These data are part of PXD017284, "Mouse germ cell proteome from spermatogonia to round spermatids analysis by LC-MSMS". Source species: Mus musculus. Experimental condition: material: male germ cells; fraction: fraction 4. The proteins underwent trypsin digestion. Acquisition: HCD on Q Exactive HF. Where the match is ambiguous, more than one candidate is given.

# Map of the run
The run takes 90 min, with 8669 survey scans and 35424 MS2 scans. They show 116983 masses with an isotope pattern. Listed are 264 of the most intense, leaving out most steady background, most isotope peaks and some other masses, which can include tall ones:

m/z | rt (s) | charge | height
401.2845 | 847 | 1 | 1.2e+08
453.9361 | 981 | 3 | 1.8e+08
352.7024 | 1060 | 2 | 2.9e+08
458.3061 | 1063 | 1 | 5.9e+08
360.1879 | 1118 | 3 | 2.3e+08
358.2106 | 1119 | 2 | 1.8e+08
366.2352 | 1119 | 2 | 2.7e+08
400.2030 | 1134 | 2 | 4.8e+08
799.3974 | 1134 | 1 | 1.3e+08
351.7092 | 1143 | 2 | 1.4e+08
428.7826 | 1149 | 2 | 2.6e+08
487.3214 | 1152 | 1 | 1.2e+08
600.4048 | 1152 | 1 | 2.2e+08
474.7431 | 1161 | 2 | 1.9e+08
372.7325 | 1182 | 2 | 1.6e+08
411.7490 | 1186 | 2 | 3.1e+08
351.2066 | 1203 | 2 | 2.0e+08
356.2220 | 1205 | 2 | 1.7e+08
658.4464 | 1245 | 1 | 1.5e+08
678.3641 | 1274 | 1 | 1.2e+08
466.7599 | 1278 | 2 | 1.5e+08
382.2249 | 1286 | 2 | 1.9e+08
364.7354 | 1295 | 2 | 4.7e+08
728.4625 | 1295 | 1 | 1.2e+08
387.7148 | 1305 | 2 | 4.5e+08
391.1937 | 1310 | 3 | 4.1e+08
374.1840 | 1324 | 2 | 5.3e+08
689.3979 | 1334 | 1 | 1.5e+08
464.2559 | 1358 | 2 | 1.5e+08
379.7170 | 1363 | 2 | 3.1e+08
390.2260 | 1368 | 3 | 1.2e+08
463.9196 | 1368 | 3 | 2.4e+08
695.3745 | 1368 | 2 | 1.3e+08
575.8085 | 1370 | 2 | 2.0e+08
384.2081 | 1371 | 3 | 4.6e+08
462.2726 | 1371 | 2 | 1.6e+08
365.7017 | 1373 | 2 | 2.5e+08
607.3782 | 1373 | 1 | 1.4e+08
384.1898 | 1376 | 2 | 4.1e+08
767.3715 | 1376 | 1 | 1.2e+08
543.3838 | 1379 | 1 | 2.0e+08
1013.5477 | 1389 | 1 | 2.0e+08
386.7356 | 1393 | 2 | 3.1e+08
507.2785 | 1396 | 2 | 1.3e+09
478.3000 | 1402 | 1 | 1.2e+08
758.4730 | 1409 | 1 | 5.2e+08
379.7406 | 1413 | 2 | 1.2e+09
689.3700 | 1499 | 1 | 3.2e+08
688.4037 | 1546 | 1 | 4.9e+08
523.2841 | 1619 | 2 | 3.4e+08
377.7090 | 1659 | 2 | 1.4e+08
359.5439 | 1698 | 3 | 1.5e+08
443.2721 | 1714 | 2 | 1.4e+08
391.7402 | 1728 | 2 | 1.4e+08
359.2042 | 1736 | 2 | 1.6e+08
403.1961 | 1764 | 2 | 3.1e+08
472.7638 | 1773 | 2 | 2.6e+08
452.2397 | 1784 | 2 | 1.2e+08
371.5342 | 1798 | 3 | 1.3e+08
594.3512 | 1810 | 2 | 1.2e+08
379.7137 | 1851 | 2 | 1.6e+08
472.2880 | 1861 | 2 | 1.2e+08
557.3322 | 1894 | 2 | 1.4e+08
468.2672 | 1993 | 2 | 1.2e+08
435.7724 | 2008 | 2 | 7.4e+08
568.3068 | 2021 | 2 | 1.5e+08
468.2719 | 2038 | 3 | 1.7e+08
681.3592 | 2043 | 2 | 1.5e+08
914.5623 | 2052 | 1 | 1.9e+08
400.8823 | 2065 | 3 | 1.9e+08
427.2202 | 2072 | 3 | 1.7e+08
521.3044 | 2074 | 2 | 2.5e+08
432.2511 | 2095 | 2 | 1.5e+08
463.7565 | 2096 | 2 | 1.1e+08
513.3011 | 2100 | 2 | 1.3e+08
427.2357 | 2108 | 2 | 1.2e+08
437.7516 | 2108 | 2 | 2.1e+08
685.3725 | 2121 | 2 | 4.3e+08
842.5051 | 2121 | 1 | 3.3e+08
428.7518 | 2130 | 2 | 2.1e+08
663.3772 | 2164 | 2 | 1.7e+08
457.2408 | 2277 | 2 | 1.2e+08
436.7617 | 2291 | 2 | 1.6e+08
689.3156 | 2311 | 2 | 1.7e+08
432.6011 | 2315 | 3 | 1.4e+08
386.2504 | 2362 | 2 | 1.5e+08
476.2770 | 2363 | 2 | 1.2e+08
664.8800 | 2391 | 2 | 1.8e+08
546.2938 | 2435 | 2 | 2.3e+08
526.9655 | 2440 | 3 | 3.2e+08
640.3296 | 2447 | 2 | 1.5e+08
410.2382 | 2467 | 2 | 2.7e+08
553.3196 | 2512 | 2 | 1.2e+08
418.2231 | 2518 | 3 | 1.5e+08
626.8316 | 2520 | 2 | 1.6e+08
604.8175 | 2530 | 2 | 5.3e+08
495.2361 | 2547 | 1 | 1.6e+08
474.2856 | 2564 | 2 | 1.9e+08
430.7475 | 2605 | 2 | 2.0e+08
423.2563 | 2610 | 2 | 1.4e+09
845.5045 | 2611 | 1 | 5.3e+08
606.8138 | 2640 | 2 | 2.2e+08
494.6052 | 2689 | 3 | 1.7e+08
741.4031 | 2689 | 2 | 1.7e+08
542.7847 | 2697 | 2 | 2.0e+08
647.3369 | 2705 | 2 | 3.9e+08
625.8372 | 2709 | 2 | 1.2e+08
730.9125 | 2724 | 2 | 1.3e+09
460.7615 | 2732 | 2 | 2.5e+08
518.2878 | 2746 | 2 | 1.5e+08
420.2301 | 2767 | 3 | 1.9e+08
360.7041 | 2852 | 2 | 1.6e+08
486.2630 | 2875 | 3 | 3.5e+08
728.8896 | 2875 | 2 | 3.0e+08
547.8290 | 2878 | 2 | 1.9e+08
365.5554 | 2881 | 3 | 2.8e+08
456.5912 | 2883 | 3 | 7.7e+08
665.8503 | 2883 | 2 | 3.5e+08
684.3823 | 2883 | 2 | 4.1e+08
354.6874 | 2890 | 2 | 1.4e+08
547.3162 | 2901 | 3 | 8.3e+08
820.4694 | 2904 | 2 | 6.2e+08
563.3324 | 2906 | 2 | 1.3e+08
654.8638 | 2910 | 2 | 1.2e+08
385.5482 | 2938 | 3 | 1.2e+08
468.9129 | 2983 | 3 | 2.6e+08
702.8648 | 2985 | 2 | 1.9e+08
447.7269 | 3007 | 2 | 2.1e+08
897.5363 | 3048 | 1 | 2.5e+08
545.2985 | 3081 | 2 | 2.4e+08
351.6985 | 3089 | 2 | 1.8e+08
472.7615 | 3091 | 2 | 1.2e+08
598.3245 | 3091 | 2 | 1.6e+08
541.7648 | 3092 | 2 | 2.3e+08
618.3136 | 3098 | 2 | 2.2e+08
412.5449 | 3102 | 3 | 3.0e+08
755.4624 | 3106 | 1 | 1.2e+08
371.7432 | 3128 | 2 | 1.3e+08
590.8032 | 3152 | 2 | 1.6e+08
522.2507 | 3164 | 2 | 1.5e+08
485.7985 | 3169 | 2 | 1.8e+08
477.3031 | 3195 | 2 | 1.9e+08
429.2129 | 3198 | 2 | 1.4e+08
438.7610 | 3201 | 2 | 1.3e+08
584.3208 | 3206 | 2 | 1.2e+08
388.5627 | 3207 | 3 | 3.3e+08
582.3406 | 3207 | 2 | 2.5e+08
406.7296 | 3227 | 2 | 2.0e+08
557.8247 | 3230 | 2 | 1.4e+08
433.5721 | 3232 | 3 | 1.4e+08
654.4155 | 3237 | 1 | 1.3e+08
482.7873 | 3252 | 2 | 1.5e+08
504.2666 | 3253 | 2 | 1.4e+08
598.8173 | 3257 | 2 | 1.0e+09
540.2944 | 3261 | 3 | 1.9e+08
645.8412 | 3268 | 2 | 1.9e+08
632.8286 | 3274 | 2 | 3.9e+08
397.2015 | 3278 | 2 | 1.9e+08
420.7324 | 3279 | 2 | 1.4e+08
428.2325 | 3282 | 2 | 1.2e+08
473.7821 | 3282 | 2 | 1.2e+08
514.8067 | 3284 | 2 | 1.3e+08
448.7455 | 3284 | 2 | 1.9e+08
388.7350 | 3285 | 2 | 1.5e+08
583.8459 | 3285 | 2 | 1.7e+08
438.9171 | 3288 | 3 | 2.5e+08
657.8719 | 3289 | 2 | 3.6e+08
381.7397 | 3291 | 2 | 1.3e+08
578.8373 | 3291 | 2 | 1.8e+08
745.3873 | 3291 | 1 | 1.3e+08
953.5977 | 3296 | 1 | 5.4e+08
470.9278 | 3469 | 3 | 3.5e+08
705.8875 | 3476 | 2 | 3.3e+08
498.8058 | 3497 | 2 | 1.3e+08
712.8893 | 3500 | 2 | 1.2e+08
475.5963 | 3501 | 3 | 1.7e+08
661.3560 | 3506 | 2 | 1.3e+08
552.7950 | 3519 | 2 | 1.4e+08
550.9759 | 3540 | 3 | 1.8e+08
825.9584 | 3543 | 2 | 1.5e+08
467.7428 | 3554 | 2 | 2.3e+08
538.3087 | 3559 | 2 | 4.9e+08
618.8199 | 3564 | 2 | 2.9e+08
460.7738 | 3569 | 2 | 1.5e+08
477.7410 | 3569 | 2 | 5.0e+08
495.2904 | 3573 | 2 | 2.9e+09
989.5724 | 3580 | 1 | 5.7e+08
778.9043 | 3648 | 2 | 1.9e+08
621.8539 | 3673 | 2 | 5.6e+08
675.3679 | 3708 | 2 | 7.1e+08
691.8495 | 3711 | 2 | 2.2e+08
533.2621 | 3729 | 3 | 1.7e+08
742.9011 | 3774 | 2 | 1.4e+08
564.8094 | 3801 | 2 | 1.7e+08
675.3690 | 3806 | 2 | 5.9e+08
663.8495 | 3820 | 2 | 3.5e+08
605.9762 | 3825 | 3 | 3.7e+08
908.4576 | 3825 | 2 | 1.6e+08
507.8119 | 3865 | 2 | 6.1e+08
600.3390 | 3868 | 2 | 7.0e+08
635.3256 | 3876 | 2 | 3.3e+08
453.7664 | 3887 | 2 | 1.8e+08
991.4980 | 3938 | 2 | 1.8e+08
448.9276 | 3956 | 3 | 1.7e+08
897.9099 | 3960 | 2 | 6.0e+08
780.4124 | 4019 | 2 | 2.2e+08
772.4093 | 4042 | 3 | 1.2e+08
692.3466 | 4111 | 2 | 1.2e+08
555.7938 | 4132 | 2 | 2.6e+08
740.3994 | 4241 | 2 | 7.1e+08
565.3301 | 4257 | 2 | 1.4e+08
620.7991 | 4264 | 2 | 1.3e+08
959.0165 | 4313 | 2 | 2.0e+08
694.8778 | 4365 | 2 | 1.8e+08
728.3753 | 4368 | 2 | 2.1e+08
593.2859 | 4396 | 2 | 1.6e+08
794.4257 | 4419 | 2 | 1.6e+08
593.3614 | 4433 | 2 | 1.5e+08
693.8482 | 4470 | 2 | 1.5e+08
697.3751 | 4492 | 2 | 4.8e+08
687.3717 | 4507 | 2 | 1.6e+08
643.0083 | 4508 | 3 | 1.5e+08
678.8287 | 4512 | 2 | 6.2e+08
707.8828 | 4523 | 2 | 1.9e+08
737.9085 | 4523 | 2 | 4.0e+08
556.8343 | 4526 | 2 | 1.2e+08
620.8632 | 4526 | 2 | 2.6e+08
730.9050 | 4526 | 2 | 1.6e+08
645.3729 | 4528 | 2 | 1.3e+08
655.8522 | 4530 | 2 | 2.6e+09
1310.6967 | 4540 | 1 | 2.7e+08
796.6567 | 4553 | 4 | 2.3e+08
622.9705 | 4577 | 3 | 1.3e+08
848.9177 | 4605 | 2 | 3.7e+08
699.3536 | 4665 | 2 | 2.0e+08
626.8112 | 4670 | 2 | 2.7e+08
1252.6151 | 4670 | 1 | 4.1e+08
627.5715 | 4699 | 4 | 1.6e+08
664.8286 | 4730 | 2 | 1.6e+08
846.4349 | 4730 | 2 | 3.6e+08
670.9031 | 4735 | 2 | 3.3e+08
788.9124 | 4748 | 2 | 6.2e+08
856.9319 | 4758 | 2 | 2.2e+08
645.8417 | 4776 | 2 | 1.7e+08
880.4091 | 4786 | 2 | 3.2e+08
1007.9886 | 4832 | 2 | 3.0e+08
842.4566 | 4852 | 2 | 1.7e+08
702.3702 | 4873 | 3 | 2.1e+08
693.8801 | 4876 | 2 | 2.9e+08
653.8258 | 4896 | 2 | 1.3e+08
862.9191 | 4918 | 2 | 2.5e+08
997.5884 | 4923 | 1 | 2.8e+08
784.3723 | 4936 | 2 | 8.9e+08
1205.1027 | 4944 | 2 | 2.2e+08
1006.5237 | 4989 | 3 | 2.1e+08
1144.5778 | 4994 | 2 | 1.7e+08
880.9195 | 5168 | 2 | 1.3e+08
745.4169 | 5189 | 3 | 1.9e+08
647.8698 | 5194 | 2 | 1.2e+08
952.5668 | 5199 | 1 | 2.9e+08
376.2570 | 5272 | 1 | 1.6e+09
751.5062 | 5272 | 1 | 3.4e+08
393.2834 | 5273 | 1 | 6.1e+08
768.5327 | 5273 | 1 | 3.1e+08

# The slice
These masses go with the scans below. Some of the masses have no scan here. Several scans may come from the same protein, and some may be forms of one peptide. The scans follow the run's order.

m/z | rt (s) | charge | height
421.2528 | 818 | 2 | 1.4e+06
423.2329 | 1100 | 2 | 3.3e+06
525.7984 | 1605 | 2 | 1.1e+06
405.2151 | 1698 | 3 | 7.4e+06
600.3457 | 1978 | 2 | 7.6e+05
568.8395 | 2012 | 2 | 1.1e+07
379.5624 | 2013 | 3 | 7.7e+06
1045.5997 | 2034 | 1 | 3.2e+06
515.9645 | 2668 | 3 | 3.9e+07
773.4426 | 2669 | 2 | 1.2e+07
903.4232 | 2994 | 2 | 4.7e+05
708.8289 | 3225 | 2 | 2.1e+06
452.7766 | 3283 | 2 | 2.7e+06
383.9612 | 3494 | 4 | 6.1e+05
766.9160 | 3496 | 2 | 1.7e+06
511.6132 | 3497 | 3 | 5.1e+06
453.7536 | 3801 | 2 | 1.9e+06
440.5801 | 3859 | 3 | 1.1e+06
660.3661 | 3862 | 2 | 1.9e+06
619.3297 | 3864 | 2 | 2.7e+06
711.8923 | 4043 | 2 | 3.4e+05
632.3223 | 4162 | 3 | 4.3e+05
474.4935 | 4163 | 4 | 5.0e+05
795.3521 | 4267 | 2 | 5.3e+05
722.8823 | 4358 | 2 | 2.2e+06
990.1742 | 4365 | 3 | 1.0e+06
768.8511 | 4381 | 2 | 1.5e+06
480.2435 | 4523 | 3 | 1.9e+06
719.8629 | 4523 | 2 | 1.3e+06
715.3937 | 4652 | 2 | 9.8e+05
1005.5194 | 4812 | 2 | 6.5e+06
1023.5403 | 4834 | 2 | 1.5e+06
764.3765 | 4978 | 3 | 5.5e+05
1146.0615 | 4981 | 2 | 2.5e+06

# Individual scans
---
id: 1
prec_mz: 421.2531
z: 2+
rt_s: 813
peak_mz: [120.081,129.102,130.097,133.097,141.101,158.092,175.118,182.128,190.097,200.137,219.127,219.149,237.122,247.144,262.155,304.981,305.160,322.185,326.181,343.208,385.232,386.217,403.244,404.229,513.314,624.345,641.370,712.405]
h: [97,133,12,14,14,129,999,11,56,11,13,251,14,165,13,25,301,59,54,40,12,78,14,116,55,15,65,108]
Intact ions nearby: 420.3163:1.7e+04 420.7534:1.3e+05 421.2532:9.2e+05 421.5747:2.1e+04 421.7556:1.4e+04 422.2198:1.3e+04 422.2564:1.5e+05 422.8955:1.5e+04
ID: KAQGIPAR via the M+1 peak
P(correct): 90%
Could also be: nothing close
Peak assignments: 158.092 y1-NH3+, 175.118 y1+, 182.128 b2-H2O+, 200.137 b2+, 326.181 y3-NH3+, 343.208 y3+, 513.314 y5+, 624.345 y6-NH3+, 641.370 y6+, 712.405 y7+

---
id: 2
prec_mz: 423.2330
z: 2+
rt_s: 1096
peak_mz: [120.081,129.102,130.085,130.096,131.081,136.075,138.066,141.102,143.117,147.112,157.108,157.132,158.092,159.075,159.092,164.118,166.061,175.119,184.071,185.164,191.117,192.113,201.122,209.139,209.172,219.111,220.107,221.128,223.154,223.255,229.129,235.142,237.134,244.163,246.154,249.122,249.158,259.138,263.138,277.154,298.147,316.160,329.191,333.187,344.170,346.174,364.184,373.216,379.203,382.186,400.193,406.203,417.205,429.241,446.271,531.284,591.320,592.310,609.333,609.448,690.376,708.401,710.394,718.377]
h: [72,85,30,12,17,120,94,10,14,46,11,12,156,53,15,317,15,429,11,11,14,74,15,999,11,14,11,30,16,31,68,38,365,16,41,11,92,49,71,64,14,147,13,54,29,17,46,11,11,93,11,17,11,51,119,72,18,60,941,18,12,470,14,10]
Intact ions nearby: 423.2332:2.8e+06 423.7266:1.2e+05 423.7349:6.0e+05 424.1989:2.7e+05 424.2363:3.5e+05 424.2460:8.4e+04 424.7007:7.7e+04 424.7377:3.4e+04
ID: HVYLSAR
P(correct): 99%
Could also be: nothing close
Peak assignments: 131.081 int SA-CO, 136.075 Y immonium, 157.108 y1-H2O+, 158.092 y1-NH3+, 159.075 int SA, 175.119 y1+, 201.122 int LS, 209.139 a2+, 229.129 y2-NH3+, 235.142 int VY-CO, 237.134 b2+, 246.154 y2+, 249.158 int YL-CO, 263.138 int VY, 277.154 int YL, 316.160 y3-NH3+, 333.187 y3+, 346.174 int YLS-H2O, 364.184 int YLS, 382.186 b3-H2O+, 400.193 b3+, 429.241 y4-NH3+, 446.271 y4+, 591.320 y5-H2O+, 592.310 y5-NH3+, 609.333 y5+, 708.401 y6+

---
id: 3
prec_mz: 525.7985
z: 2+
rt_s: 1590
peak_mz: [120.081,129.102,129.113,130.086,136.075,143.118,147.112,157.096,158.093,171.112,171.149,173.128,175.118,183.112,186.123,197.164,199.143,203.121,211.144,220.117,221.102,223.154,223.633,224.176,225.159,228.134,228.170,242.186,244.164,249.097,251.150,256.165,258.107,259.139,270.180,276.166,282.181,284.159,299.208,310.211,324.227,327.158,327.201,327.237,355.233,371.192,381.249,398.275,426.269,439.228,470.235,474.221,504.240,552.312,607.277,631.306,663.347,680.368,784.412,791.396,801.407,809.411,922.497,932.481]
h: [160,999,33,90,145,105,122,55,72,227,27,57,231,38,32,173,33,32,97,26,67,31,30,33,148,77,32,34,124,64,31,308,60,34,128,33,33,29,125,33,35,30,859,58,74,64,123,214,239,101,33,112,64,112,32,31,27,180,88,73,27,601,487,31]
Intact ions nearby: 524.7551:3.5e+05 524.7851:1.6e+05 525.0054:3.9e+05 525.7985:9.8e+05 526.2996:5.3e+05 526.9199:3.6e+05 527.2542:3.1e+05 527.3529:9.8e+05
ID: KLEQLYTR
P(correct): 99%
Could also be: nothing close
Peak assignments: 129.113 R immonium, 136.075 Y immonium, 158.093 y1-NH3+, 175.118 y1+, 224.176 b2-H2O+, 225.159 b2-NH3+, 242.186 b2+, 259.139 y2-NH3+, 276.166 y2+, 371.192 int LEQ, 439.228 y3+, 552.312 y4+, 663.347 y5-NH3+, 680.368 y5+, 791.396 y6-H2O+, 809.411 y6+, 922.497 y7+

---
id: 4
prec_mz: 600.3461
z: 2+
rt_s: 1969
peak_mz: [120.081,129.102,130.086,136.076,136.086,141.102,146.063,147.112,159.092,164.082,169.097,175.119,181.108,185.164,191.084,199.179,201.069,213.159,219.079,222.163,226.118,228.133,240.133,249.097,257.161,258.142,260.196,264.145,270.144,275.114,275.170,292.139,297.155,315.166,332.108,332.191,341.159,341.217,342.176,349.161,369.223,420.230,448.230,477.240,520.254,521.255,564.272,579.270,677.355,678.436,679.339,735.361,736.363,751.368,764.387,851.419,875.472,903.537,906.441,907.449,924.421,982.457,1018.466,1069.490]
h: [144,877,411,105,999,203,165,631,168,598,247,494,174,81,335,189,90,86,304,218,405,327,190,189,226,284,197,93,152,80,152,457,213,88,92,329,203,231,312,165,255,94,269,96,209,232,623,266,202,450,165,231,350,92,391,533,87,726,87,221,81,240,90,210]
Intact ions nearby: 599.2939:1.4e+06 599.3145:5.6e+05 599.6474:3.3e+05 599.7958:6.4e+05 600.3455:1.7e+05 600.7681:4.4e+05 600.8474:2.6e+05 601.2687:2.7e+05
ID: APQPQPIVPPR
P(correct): 99%
Could also be: nothing close
Peak assignments: 141.102 a2+, 169.097 b2+, 175.119 y1+, 297.155 b3+, 369.223 y3+, 903.537 y8+
Apparently also in the isolation window: MSMSSISSGSAR (2+), giving 219.079 b2+, 477.240 y5+, 564.272 y6+, 677.355 y7+, 764.387 y8+, 851.419 y9+, 982.457 y10+, 1069.490 y11+

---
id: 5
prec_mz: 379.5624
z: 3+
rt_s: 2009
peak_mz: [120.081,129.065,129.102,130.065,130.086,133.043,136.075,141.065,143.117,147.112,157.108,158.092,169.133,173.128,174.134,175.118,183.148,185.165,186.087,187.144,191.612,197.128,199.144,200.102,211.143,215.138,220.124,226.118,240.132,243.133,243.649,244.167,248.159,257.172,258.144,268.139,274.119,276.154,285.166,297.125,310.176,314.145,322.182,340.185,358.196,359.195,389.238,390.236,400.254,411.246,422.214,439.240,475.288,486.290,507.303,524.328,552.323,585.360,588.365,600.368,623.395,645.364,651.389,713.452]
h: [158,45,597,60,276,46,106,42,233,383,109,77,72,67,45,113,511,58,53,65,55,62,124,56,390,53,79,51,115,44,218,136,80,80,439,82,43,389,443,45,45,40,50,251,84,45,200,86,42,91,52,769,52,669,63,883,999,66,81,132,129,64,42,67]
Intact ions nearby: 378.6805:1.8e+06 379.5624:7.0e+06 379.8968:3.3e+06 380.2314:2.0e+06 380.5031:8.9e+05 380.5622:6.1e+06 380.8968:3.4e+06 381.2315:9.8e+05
ID: RQPGLVPLEK
P(correct): 99%
Could also be: nothing close
Peak assignments: 129.102 y1-H2O+, 130.086 y1-NH3+, 147.112 y1+, 169.133 int VP-CO, 183.148 int PL-CO, 191.612 b3++, 197.128 int VP, 211.143 int PL, 215.138 int LE-CO, 220.124 b4++, 226.118 int QP, 243.133 int LE, 243.649 y4++, 257.172 a2+, 258.144 y2-H2O+, 268.139 b2-NH3+, 276.154 y2+, 285.166 b2+, 340.185 int PLE, 389.238 y3+, 411.246 a4+, 422.214 b4-NH3+, 439.240 b4+, 486.290 y4+, 524.328 a5+, 552.323 b5+, 585.360 y5+, 623.395 a6+, 651.389 b6+

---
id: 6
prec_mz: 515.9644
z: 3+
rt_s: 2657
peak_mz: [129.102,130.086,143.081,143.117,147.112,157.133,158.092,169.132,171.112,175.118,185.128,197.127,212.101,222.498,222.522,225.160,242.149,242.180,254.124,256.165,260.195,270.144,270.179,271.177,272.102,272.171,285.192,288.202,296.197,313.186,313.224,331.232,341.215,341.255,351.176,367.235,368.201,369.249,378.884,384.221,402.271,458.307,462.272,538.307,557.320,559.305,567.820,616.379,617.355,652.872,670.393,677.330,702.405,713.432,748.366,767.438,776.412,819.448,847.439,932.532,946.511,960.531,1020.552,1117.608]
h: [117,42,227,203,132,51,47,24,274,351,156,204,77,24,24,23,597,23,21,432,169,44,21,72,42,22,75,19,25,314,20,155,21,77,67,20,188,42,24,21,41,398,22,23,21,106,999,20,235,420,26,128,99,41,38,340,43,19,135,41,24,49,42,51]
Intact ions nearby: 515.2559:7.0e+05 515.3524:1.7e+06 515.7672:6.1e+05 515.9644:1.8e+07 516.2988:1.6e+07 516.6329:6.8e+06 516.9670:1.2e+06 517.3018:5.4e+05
ID: AAVAVPNRPPDAVLR
P(correct): 99%
Could also be: nothing close
Peak assignments: 143.081 b2+, 143.117 int AV-CO, 158.092 y1-NH3+, 169.132 int VP-CO, 171.112 int AV, 175.118 y1+, 197.127 int VP, 212.101 int PN, 242.149 b3+, 270.179 int VAV, 271.177 y2-NH3+, 285.192 a4+, 288.202 y2+, 313.186 b4+, 341.215 int AVAV, 367.235 int VAVP, 368.201 int PNR, 384.221 y7++, 458.307 y4+, 462.272 y8++, 559.305 y10-NH3++, 567.820 y10++, 617.355 y11++, 652.872 y12++, 677.330 int PNRPPD, 702.405 y13++, 767.438 y7+, 1020.552 y9-NH3+, 1117.608 y10-NH3+

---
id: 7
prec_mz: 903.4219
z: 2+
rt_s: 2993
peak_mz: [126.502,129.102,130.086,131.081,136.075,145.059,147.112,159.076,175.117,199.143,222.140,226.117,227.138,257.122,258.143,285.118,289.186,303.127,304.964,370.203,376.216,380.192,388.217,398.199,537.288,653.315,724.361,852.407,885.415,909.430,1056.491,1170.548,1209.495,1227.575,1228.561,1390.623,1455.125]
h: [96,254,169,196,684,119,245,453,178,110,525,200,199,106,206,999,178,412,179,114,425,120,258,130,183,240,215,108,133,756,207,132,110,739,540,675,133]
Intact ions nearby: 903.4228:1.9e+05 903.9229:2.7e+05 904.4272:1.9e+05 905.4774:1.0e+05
ID: SASGIYGNFGQANYSAAK
P(correct): 99%
Could also be: nothing close
Peak assignments: 129.102 y1-H2O+, 130.086 y1-NH3+, 131.081 a2+, 136.075 Y immonium, 145.059 int SG, 147.112 y1+, 159.076 b2+, 257.122 int GQA, 258.143 int SGI, 285.118 b4-H2O+, 289.186 y3+, 303.127 b4+, 376.216 y4+, 398.199 b5-H2O+, 653.315 y6+, 724.361 y7+, 852.407 y8+, 909.430 y9+, 1056.491 y10+, 1170.548 y11+, 1227.575 y12+, 1390.623 y13+

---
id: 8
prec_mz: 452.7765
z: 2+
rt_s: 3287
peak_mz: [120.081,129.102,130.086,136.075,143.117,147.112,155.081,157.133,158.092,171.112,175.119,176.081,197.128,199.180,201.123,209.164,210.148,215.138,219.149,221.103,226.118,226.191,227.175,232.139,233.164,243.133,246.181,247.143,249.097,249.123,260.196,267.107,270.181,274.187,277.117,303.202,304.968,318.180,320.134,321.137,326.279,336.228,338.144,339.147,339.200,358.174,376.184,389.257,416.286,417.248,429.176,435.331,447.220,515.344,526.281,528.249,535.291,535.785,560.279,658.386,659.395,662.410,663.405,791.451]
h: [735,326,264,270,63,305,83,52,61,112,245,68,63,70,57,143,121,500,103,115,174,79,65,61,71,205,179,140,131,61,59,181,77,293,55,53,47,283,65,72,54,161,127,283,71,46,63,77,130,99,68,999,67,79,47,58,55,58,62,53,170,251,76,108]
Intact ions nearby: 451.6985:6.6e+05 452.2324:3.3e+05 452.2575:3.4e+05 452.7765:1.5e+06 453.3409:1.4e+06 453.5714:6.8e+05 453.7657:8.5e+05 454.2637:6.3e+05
ID: LEFVAVVK
P(correct): 98%
Could also be: nothing close
Peak assignments: 120.081 F immonium, 129.102 y1-H2O+, 130.086 y1-NH3+, 147.112 y1+, 215.138 a2+, 243.133 b2+, 246.181 y2+, 270.181 int VAV, 318.180 int FVA, 358.174 int EFV-H2O, 376.184 int EFV, 416.286 y4+, 417.248 int FVAV, 447.220 int EFVA

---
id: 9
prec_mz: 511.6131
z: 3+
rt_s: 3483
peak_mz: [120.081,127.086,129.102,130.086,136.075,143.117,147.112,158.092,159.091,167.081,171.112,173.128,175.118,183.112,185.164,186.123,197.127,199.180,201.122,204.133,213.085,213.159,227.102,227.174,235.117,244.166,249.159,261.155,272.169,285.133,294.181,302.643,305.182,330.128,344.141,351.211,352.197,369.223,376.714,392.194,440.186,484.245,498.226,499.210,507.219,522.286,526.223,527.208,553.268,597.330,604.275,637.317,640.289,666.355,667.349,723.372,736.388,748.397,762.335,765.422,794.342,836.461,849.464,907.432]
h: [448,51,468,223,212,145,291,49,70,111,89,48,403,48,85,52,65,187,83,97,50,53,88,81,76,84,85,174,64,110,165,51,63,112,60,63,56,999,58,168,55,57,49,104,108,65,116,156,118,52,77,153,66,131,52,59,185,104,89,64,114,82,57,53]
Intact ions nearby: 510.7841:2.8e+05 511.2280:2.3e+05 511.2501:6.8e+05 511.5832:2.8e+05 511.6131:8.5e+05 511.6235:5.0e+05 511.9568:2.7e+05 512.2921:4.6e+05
ID: KKSPNELVDDLFK
P(correct): 99%
Could also be: nothing close
Peak assignments: 120.081 F immonium, 129.102 b2++, 130.086 y1-NH3+, 147.112 y1+, 204.133 y3++, 294.181 y2+, 330.128 int VDD, 344.141 int DDL, 522.286 y4+, 637.317 y5+, 666.355 b6-H2O+, 667.349 b6-NH3+, 736.388 y6+, 849.464 y7+
Apparently also in the isolation window: LSSHQLVAVLDPPR (3+), giving 175.118 y1+, 201.122 b2+, 272.169 y2+, 369.223 y3+, 553.268 b5+, 597.330 y5+, 765.422 b7+, 836.461 b8+

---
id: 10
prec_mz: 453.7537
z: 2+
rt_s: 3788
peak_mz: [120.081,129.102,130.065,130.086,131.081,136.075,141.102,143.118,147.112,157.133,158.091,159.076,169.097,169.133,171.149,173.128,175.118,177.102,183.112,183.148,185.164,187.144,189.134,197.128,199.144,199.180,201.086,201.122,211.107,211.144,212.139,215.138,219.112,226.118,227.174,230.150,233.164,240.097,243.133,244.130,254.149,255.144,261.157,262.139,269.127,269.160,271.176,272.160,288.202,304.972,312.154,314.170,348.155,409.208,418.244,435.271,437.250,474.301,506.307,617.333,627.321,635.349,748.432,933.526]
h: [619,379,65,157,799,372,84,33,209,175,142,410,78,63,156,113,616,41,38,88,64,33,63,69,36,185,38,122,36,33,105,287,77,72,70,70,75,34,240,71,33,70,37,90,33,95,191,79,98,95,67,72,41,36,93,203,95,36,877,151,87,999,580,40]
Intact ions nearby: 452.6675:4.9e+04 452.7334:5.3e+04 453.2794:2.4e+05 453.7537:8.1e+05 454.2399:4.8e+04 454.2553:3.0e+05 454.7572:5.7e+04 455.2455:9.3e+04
ID: SALEAFLR
P(correct): 99%
Could also be: nothing close
Peak assignments: 120.081 F immonium, 131.081 a2+, 158.091 y1-NH3+, 159.076 b2+, 175.118 y1+, 201.086 int EA, 215.138 int LE-CO, 219.112 int AF, 233.164 int FL-CO, 243.133 int LE, 254.149 b3-H2O+, 261.157 int FL, 271.176 y2-NH3+, 272.160 b3+, 288.202 y2+, 314.170 int ALE, 348.155 int EAF, 418.244 y3-NH3+, 435.271 y3+, 506.307 y4+, 617.333 y5-H2O+, 635.349 y5+, 748.432 y6+

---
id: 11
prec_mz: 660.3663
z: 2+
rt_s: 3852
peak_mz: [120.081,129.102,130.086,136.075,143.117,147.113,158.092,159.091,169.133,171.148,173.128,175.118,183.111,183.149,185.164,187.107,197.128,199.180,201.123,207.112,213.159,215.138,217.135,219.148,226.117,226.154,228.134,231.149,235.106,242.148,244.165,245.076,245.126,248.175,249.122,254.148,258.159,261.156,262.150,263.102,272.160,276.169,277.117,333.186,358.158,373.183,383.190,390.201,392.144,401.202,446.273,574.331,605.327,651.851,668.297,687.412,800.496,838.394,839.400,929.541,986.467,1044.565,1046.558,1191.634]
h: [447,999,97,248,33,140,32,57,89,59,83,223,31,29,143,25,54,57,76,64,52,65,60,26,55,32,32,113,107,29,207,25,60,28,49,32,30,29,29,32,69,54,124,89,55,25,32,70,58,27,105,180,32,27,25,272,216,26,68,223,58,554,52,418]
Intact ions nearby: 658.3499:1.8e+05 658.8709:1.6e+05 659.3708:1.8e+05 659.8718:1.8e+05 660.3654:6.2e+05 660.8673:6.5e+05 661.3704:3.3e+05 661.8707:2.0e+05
ID: KFDELLQLASR
P(correct): 99%
Could also be: nothing close
Peak assignments: 120.081 F immonium, 158.092 y1-NH3+, 175.118 y1+, 235.106 int FD-CO, 242.148 int LQ, 245.076 int DE, 245.126 y2-NH3+, 248.175 a2+, 254.148 int LAS-H2O, 258.159 b2-H2O+, 262.150 y2+, 263.102 int FD, 272.160 int LAS, 276.169 b2+, 333.186 y3+, 358.158 int DEL, 373.183 b3-H2O+, 392.144 int FDE, 446.273 y4+, 574.331 y5+, 651.851 p-NH3++, 687.412 y6+, 800.496 y7+, 929.541 y8+, 1044.565 y9+, 1191.634 y10+

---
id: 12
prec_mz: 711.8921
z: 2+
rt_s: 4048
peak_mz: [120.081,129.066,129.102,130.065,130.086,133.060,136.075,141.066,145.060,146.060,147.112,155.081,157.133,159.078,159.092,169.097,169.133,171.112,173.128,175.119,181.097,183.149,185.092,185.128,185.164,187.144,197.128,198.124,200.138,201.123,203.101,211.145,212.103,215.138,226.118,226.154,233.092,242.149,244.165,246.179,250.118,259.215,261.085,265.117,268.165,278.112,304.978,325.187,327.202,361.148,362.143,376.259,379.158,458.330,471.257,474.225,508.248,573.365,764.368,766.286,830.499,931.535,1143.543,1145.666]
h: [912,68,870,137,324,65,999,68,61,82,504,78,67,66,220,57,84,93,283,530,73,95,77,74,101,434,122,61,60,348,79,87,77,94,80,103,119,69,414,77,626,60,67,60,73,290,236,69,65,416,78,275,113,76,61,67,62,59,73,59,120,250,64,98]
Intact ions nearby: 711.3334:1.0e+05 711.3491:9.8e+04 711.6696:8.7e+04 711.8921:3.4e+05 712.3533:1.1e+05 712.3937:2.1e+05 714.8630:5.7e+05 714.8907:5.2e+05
ID: NYTLTTGVDLVVK
P(correct): 99%
Could also be: nothing close
Peak assignments: 129.102 y1-H2O+, 130.086 y1-NH3+, 136.075 Y immonium, 147.112 y1+, 246.179 y2+, 250.118 a2+, 261.085 b2-NH3+, 278.112 b2+, 361.148 b3-H2O+, 379.158 b3+, 458.330 y4+, 474.225 b4-H2O+, 573.365 y5+, 830.499 y8+, 931.535 y9+, 1145.666 y11+

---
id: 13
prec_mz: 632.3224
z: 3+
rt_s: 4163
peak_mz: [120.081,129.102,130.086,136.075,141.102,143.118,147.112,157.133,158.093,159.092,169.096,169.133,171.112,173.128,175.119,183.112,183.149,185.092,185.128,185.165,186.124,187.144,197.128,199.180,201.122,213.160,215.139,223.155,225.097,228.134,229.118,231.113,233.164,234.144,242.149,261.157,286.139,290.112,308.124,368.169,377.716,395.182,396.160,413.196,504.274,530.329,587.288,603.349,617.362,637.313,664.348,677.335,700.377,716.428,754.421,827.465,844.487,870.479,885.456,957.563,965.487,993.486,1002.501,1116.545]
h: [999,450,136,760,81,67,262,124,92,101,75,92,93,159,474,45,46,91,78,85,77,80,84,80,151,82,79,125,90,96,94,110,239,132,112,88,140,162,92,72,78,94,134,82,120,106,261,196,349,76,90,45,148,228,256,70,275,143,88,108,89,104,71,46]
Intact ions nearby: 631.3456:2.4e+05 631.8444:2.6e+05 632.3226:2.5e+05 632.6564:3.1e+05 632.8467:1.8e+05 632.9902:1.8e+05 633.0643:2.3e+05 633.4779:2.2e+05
ID: QFHIQLNEMHSLLER
P(correct): 90%
Could also be: nothing close
Peak assignments: 120.081 F immonium, 158.093 y1-NH3+, 175.119 y1+, 377.716 y6++, 395.182 b3-H2O+, 396.160 b3-NH3+, 413.196 b3+, 530.329 y4+, 617.362 y5+, 637.313 b5-NH3+, 754.421 y6+, 885.456 y7+, 993.486 b8-NH3+

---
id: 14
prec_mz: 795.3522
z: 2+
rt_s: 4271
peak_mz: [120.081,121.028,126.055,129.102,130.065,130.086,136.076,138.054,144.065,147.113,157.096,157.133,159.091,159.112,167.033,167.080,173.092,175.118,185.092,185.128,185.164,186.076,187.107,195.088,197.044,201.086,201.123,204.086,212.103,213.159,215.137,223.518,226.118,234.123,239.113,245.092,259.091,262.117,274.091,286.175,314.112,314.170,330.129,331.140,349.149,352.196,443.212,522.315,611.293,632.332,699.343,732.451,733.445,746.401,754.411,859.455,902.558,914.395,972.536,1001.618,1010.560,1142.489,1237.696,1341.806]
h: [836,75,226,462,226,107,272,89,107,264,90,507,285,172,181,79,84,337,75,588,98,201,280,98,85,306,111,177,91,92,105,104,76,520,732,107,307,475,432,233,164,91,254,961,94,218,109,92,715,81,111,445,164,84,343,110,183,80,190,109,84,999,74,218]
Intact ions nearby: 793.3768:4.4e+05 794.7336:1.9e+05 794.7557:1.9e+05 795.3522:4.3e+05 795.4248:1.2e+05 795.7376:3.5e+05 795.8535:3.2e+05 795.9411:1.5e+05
ID: NFSVPMSTN[Deamidated]WYSR
P(correct): 98%
Could also be: nothing close
Peak assignments: 120.081 F immonium, 136.076 Y immonium, 159.091 W immonium, 175.118 y1+, 234.123 a2+, 245.092 b2-NH3+, 262.117 b2+, 331.140 b3-H2O+, 349.149 b3+, 611.293 y4+, 914.395 y7+, 1142.489 y9+

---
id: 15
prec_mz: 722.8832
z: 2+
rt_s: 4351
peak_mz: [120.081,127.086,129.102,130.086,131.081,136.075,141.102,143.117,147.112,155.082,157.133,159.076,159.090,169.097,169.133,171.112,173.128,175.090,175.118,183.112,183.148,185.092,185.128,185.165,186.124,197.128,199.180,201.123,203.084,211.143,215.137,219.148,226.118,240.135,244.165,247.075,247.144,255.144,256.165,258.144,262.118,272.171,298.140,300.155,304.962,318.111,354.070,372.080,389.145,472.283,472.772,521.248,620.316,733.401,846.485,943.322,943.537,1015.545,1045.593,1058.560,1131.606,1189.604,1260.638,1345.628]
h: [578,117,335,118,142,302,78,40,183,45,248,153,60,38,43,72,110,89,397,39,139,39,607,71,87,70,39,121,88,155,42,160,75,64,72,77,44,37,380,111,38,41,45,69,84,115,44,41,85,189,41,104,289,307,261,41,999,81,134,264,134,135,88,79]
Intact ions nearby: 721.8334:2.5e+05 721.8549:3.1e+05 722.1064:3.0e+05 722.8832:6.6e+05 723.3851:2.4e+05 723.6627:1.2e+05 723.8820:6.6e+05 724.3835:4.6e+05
ID: IAAMDPIIC[Carbamidomethyl]TALR
P(correct): 99%
Could also be: nothing close
Peak assignments: 157.133 a2+, 175.090 int AM-CO, 175.118 y1+, 183.148 int PI-CO, 185.128 b2+, 203.084 int AM, 211.143 int PI, 247.075 int MD, 256.165 b3+, 318.111 int AMD, 389.145 int AAMD, 620.316 y5+, 733.401 y6+, 846.485 y7+, 943.537 y8+, 1058.560 y9+, 1189.604 y10+, 1260.638 y11+

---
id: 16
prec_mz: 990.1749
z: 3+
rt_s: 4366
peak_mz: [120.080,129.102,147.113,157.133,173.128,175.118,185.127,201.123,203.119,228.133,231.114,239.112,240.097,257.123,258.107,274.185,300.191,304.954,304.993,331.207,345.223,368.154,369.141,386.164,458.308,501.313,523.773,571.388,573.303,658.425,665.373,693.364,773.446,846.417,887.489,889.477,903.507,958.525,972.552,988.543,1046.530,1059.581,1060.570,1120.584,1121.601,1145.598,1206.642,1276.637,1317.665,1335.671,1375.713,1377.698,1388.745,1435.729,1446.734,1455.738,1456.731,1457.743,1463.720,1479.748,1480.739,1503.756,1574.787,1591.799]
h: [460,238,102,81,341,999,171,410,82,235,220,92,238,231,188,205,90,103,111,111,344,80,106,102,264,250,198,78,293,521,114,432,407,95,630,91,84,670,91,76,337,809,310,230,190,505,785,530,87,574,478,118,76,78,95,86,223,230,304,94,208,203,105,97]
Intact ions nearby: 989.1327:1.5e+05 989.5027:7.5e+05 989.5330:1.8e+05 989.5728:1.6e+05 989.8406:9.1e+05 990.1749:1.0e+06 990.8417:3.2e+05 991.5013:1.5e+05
ID: SLVANAHPQQVMVQQEFTANDSILAVR via the M+2 peak
P(correct): 99%
Could also be: nothing close
Peak assignments: 120.080 F immonium, 157.133 int LA-CO, 173.128 a2+, 175.118 y1+, 185.127 int LA, 201.123 b2+, 203.119 int VM-CO, 228.133 int QV, 231.114 int VM, 240.097 int QE-H2O, 257.123 int QQ, 258.107 int QE, 274.185 y2+, 300.191 b3+, 345.223 y3+, 368.154 int QQE-H2O, 386.164 int QQE, 458.308 y4+, 523.773 b10++, 571.388 y5+, 573.303 b11++, 658.425 y6+, 665.373 a7+, 693.364 b7+, 773.446 y7+, 887.489 y8+, 958.525 y9+, 1046.530 b10+, 1059.581 y10+, 1145.598 b11+, 1206.642 y11+, 1276.637 b12+, 1317.665 y12-H2O+, 1335.671 y12+, 1375.713 b13+, 1463.720 y13+, 1503.756 b14+, 1574.787 y14-NH3+, 1591.799 y14+

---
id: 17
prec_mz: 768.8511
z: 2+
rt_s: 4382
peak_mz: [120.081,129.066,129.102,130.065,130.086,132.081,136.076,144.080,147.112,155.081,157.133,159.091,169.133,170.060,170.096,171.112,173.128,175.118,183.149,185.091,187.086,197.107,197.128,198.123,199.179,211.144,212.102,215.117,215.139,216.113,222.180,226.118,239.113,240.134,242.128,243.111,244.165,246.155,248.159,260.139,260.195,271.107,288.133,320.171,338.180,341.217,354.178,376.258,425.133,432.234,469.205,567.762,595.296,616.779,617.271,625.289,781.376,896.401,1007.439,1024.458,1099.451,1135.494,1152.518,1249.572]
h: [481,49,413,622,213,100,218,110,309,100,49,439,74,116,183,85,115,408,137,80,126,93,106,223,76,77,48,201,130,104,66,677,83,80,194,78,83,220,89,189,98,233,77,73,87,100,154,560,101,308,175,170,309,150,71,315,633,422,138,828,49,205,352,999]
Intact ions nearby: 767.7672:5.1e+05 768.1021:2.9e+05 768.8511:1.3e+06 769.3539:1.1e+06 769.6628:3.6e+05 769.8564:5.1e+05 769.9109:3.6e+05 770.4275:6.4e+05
ID: WTPQQDWYWAR
P(correct): 99%
Could also be: nothing close
Peak assignments: 136.076 Y immonium, 159.091 W immonium, 175.118 y1+, 198.123 int PQ-CO, 226.118 int PQ, 246.155 y2+, 260.139 a2+, 288.133 b2+, 354.178 int PQQ, 432.234 y3+, 469.205 int PQQD, 567.762 y8-H2O++, 595.296 y4+, 616.779 y9-NH3++, 625.289 y9++, 781.376 y5+, 896.401 y6+, 1007.439 y7-NH3+, 1024.458 y7+, 1135.494 y8-NH3+, 1152.518 y8+, 1249.572 y9+

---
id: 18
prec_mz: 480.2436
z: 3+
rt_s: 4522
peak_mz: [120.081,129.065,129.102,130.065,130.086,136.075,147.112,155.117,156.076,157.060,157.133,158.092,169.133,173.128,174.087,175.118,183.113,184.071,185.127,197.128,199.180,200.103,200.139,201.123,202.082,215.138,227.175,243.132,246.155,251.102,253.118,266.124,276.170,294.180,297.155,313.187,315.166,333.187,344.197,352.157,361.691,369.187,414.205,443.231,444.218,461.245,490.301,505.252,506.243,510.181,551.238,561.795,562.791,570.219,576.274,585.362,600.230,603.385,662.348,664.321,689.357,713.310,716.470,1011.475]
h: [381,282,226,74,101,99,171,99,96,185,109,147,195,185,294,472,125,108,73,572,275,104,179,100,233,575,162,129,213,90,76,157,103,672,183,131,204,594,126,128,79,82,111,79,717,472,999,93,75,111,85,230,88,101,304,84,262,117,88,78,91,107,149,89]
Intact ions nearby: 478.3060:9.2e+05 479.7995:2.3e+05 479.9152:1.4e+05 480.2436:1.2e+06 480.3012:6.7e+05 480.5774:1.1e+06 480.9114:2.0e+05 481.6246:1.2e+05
ID: NSILAQVLDQSAR with an aluminium ion in place of three protons (+23.958 Da) (unlocalised)
P(correct): 90%
Could also be: nothing close
Peak assignments: 158.092 y1-NH3+, 174.087 a2+, 175.118 y1+, 184.071 b2-H2O+, 202.082 b2+, 246.155 y2+, 297.155 b3-H2O+, 313.187 int LAQ, 315.166 b3+, 333.187 y3+, 443.231 y4-H2O+, 444.218 y4-NH3+, 461.245 y4+, 506.243 y9++, 600.230 y5+, 713.310 y6+, 1011.475 y9+

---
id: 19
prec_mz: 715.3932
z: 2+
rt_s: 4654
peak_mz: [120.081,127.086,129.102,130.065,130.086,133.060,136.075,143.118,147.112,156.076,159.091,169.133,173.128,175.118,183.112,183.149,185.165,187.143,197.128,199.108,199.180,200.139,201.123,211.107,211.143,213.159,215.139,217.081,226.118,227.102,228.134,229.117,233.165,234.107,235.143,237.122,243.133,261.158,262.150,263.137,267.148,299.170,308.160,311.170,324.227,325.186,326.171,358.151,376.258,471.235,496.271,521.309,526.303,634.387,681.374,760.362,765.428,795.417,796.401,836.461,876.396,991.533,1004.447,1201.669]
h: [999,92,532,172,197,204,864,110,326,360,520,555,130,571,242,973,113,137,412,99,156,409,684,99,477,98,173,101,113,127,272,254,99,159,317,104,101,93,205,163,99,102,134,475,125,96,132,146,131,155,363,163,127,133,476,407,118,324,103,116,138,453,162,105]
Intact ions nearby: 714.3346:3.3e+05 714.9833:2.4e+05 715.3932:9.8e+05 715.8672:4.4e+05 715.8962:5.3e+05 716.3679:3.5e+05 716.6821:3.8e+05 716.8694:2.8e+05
ID: EVPLPVNPILMAH
P(correct): 99%
Could also be: nothing close
Peak assignments: 156.076 y1+, 201.123 a2+, 211.107 b2-H2O+, 229.117 b2+, 308.160 b3-H2O+, 311.170 int PVN, 324.227 int PIL, 325.186 int NPI, 326.171 b3+, 358.151 y3+, 471.235 y4+, 496.271 y9++, 521.309 int PLPVN, 526.303 int PILMA, 634.387 int PVNPIL, 681.374 y6+, 795.417 y7+, 991.533 y9+, 1201.669 y11+

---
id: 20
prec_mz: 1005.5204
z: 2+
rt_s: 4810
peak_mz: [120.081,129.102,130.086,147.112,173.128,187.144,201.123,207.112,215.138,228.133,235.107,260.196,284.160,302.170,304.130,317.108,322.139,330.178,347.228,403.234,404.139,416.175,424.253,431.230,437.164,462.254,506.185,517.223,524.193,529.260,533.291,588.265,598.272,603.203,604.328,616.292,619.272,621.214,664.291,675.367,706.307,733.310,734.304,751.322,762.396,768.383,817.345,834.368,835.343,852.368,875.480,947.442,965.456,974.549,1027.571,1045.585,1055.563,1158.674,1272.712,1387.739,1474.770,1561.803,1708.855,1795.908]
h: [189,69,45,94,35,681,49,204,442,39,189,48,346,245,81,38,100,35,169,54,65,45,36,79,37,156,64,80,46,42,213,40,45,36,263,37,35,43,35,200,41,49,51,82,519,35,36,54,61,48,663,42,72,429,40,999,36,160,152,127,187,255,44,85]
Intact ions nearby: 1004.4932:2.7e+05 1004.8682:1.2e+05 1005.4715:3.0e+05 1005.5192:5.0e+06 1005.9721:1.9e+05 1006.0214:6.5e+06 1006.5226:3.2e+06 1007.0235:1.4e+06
ID: TLSFSSDNIAVLSAAADSIK
P(correct): 99%
Could also be: nothing close
Peak assignments: 120.081 F immonium, 129.102 y1-H2O+, 130.086 y1-NH3+, 147.112 y1+, 173.128 int LS-CO, 187.144 a2+, 201.123 int LS, 207.112 int SF-CO, 215.138 b2+, 228.133 int NI, 235.107 int SF, 260.196 y2+, 284.160 b3-H2O+, 302.170 b3+, 304.130 int SFS-H2O, 317.108 int SDN, 322.139 int SFS, 347.228 y3+, 404.139 int SSDN, 431.230 b4-H2O+, 437.164 int FSSD, 462.254 y4+, 533.291 y5+, 604.328 y6+, 675.367 y7+, 762.396 y8+, 834.368 b8-H2O+, 835.343 b8-NH3+, 852.368 b8+, 875.480 y9+, 947.442 b9-H2O+, 965.456 b9+, 974.549 y10+, 1027.571 y11-H2O+, 1045.585 y11+, 1158.674 y12+, 1272.712 y13+, 1387.739 y14+, 1474.770 y15+, 1561.803 y16+, 1708.855 y17+, 1795.908 y18+

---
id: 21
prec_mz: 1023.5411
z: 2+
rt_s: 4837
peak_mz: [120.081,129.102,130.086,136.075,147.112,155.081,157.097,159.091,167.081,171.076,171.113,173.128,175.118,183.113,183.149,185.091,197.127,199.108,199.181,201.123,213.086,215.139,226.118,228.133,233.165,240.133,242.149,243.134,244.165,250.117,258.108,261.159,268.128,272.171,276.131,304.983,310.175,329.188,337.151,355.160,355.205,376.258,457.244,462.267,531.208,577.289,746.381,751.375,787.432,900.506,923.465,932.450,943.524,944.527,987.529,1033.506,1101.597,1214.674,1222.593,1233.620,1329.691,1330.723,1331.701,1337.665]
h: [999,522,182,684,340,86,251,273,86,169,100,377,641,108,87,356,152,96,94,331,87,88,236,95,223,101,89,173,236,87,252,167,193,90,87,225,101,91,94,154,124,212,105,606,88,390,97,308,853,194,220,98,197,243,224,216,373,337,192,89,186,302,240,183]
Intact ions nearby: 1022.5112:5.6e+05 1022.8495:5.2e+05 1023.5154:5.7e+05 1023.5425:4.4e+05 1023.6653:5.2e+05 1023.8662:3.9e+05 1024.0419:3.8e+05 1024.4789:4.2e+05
ID: LFQENSLLNSLPLN[Deamidated]SLSR
P(correct): 98%
Could also be: nothing close
Peak assignments: 120.081 F immonium, 175.118 y1+, 233.165 a2+, 261.159 b2+, 462.267 y4+, 577.289 y5+, 787.432 y7+, 900.506 y8+, 987.529 y9+, 1101.597 y10+, 1214.674 y11+

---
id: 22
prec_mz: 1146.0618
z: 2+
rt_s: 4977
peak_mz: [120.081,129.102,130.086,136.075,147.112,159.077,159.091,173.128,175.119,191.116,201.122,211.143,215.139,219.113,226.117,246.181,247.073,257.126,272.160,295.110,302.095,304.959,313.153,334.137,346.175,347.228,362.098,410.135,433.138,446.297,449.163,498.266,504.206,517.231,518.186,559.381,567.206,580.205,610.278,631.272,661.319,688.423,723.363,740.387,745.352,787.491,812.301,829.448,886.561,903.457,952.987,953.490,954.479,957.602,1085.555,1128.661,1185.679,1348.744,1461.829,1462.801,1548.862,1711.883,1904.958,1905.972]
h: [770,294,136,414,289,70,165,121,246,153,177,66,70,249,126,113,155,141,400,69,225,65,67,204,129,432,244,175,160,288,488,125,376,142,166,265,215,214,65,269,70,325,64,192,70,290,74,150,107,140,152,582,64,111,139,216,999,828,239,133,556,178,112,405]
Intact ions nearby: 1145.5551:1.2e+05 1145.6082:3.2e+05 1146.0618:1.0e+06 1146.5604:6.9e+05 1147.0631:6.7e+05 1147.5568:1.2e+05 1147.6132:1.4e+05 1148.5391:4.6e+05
ID: FADDMYSLYGGNAVVELVTVK
P(correct): 99%
Could also be: nothing close
Peak assignments: 120.081 F immonium, 129.102 y1-H2O+, 130.086 y1-NH3+, 136.075 Y immonium, 147.112 y1+, 173.128 int SL-CO, 191.116 a2+, 201.122 int SL, 219.113 b2+, 246.181 y2+, 247.073 int DM, 295.110 int MY, 302.095 int ADD, 334.137 b3+, 347.228 y3+, 362.098 int DDM, 410.135 int DMY, 433.138 int ADDM, 446.297 y4+, 449.163 b4+, 559.381 y5+, 580.205 b5+, 688.423 y6+, 787.491 y7+, 886.561 y8+, 957.602 y9+, 1128.661 y11+, 1185.679 y12+, 1348.744 y13+, 1461.829 y14+, 1548.862 y15+

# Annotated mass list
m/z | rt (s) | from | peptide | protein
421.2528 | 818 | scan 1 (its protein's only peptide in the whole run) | KAQGIPAR via the M+1 peak | Cfdp1 (rests on one peptide)
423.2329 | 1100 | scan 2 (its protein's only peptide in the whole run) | HVYLSAR | Cyb5r1 (rests on one peptide)
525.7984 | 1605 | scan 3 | KLEQLYTR | Dcun1d1
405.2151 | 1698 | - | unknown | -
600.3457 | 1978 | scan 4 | APQPQPIVPPR | Kmt5c
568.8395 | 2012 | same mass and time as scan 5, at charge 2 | RQPGLVPLEK | Nup98
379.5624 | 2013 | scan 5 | RQPGLVPLEK | Nup98
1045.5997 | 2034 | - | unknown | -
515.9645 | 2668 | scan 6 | AAVAVPNRPPDAVLR | Hsd17b4
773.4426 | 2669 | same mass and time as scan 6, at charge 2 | AAVAVPNRPPDAVLR | Hsd17b4
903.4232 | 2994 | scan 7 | SASGIYGNFGQANYSAAK | Hsd17b4
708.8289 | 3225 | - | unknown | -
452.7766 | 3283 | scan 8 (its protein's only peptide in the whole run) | LEFVAVVK | Ctag2l1 (rests on one peptide)
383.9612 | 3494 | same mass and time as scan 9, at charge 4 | KKSPNELVDDLFK | Nsfl1c
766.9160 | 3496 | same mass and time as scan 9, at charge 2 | KKSPNELVDDLFK | Nsfl1c
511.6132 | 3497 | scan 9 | KKSPNELVDDLFK | Nsfl1c
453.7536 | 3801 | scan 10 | SALEAFLR | Kmt5c
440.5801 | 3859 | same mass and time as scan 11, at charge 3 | KFDELLQLASR | Pank4
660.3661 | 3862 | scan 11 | KFDELLQLASR | Pank4
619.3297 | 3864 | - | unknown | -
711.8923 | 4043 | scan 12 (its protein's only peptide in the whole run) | NYTLTTGVDLVVK | Ift27 (rests on one peptide)
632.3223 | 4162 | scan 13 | QFHIQLNEMHSLLER | Nedd1
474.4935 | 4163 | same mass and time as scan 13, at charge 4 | QFHIQLNEMHSLLER | Nedd1
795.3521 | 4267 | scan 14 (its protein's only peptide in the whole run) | NFSVPMSTN[Deamidated]WYSR | Bend2 (rests on one peptide)
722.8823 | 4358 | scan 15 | IAAMDPIIC[Carbamidomethyl]TALR | Pank4
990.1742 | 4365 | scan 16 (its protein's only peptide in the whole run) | SLVANAHPQQVMVQQEFTANDSILAVR via the M+2 peak | Ctag2l1 (rests on one peptide)
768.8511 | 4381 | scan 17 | WTPQQDWYWAR | Kmt5c
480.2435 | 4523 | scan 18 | NSILAQVLDQSAR with an aluminium ion in place of three protons (+23.958 Da) (unlocalised) | Pdcd5
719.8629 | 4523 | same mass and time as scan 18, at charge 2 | NSILAQVLDQSAR with an aluminium ion in place of three protons (+23.958 Da) (unlocalised) | Pdcd5
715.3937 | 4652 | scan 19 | EVPLPVNPILMAH | Wdr3
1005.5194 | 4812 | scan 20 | TLSFSSDNIAVLSAAADSIK | Wdr3
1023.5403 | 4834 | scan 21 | LFQENSLLNSLPLN[Deamidated]SLSR | Atp6ap2
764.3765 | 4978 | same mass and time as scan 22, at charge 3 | FADDMYSLYGGNAVVELVTVK | Atp6ap2
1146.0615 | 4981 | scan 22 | FADDMYSLYGGNAVVELVTVK | Atp6ap2

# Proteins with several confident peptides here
- Scans 4, 10 and 17: 3 peptides of Histone-lysine N-methyltransferase KMT5C (Kmt5c, Q6Q783). These scans cover residues 50-57, 322-332 and 386-396 of its 468 residues.
- Scans 6 and 7: 2 peptides of Peroxisomal multifunctional enzyme type 2 (Hsd17b4, P51660). These scans cover residues 151-168 and 479-493 of its 735 residues.
- Scans 8 and 16: 2 peptides of L antigen family member 3 (Ctag2l1, A3KG45). These scans cover residues 136-162 and 192-199 of its 208 residues.
- Scans 11 and 15: 2 peptides of 4'-phosphopantetheine phosphatase (Pank4, Q80YV4). These scans cover residues 234-244 and 672-684 of its 820 residues.
- Scans 19 and 20: 2 peptides of WD repeat-containing protein 3 (Wdr3, Q8BHB4). These scans cover residues 419-438 and 786-798 of its 942 residues.
- Scans 21 and 22: 2 peptides of Renin receptor (Atp6ap2, Q9CYN9). These scans cover residues 159-176 and 248-268 of its 350 residues.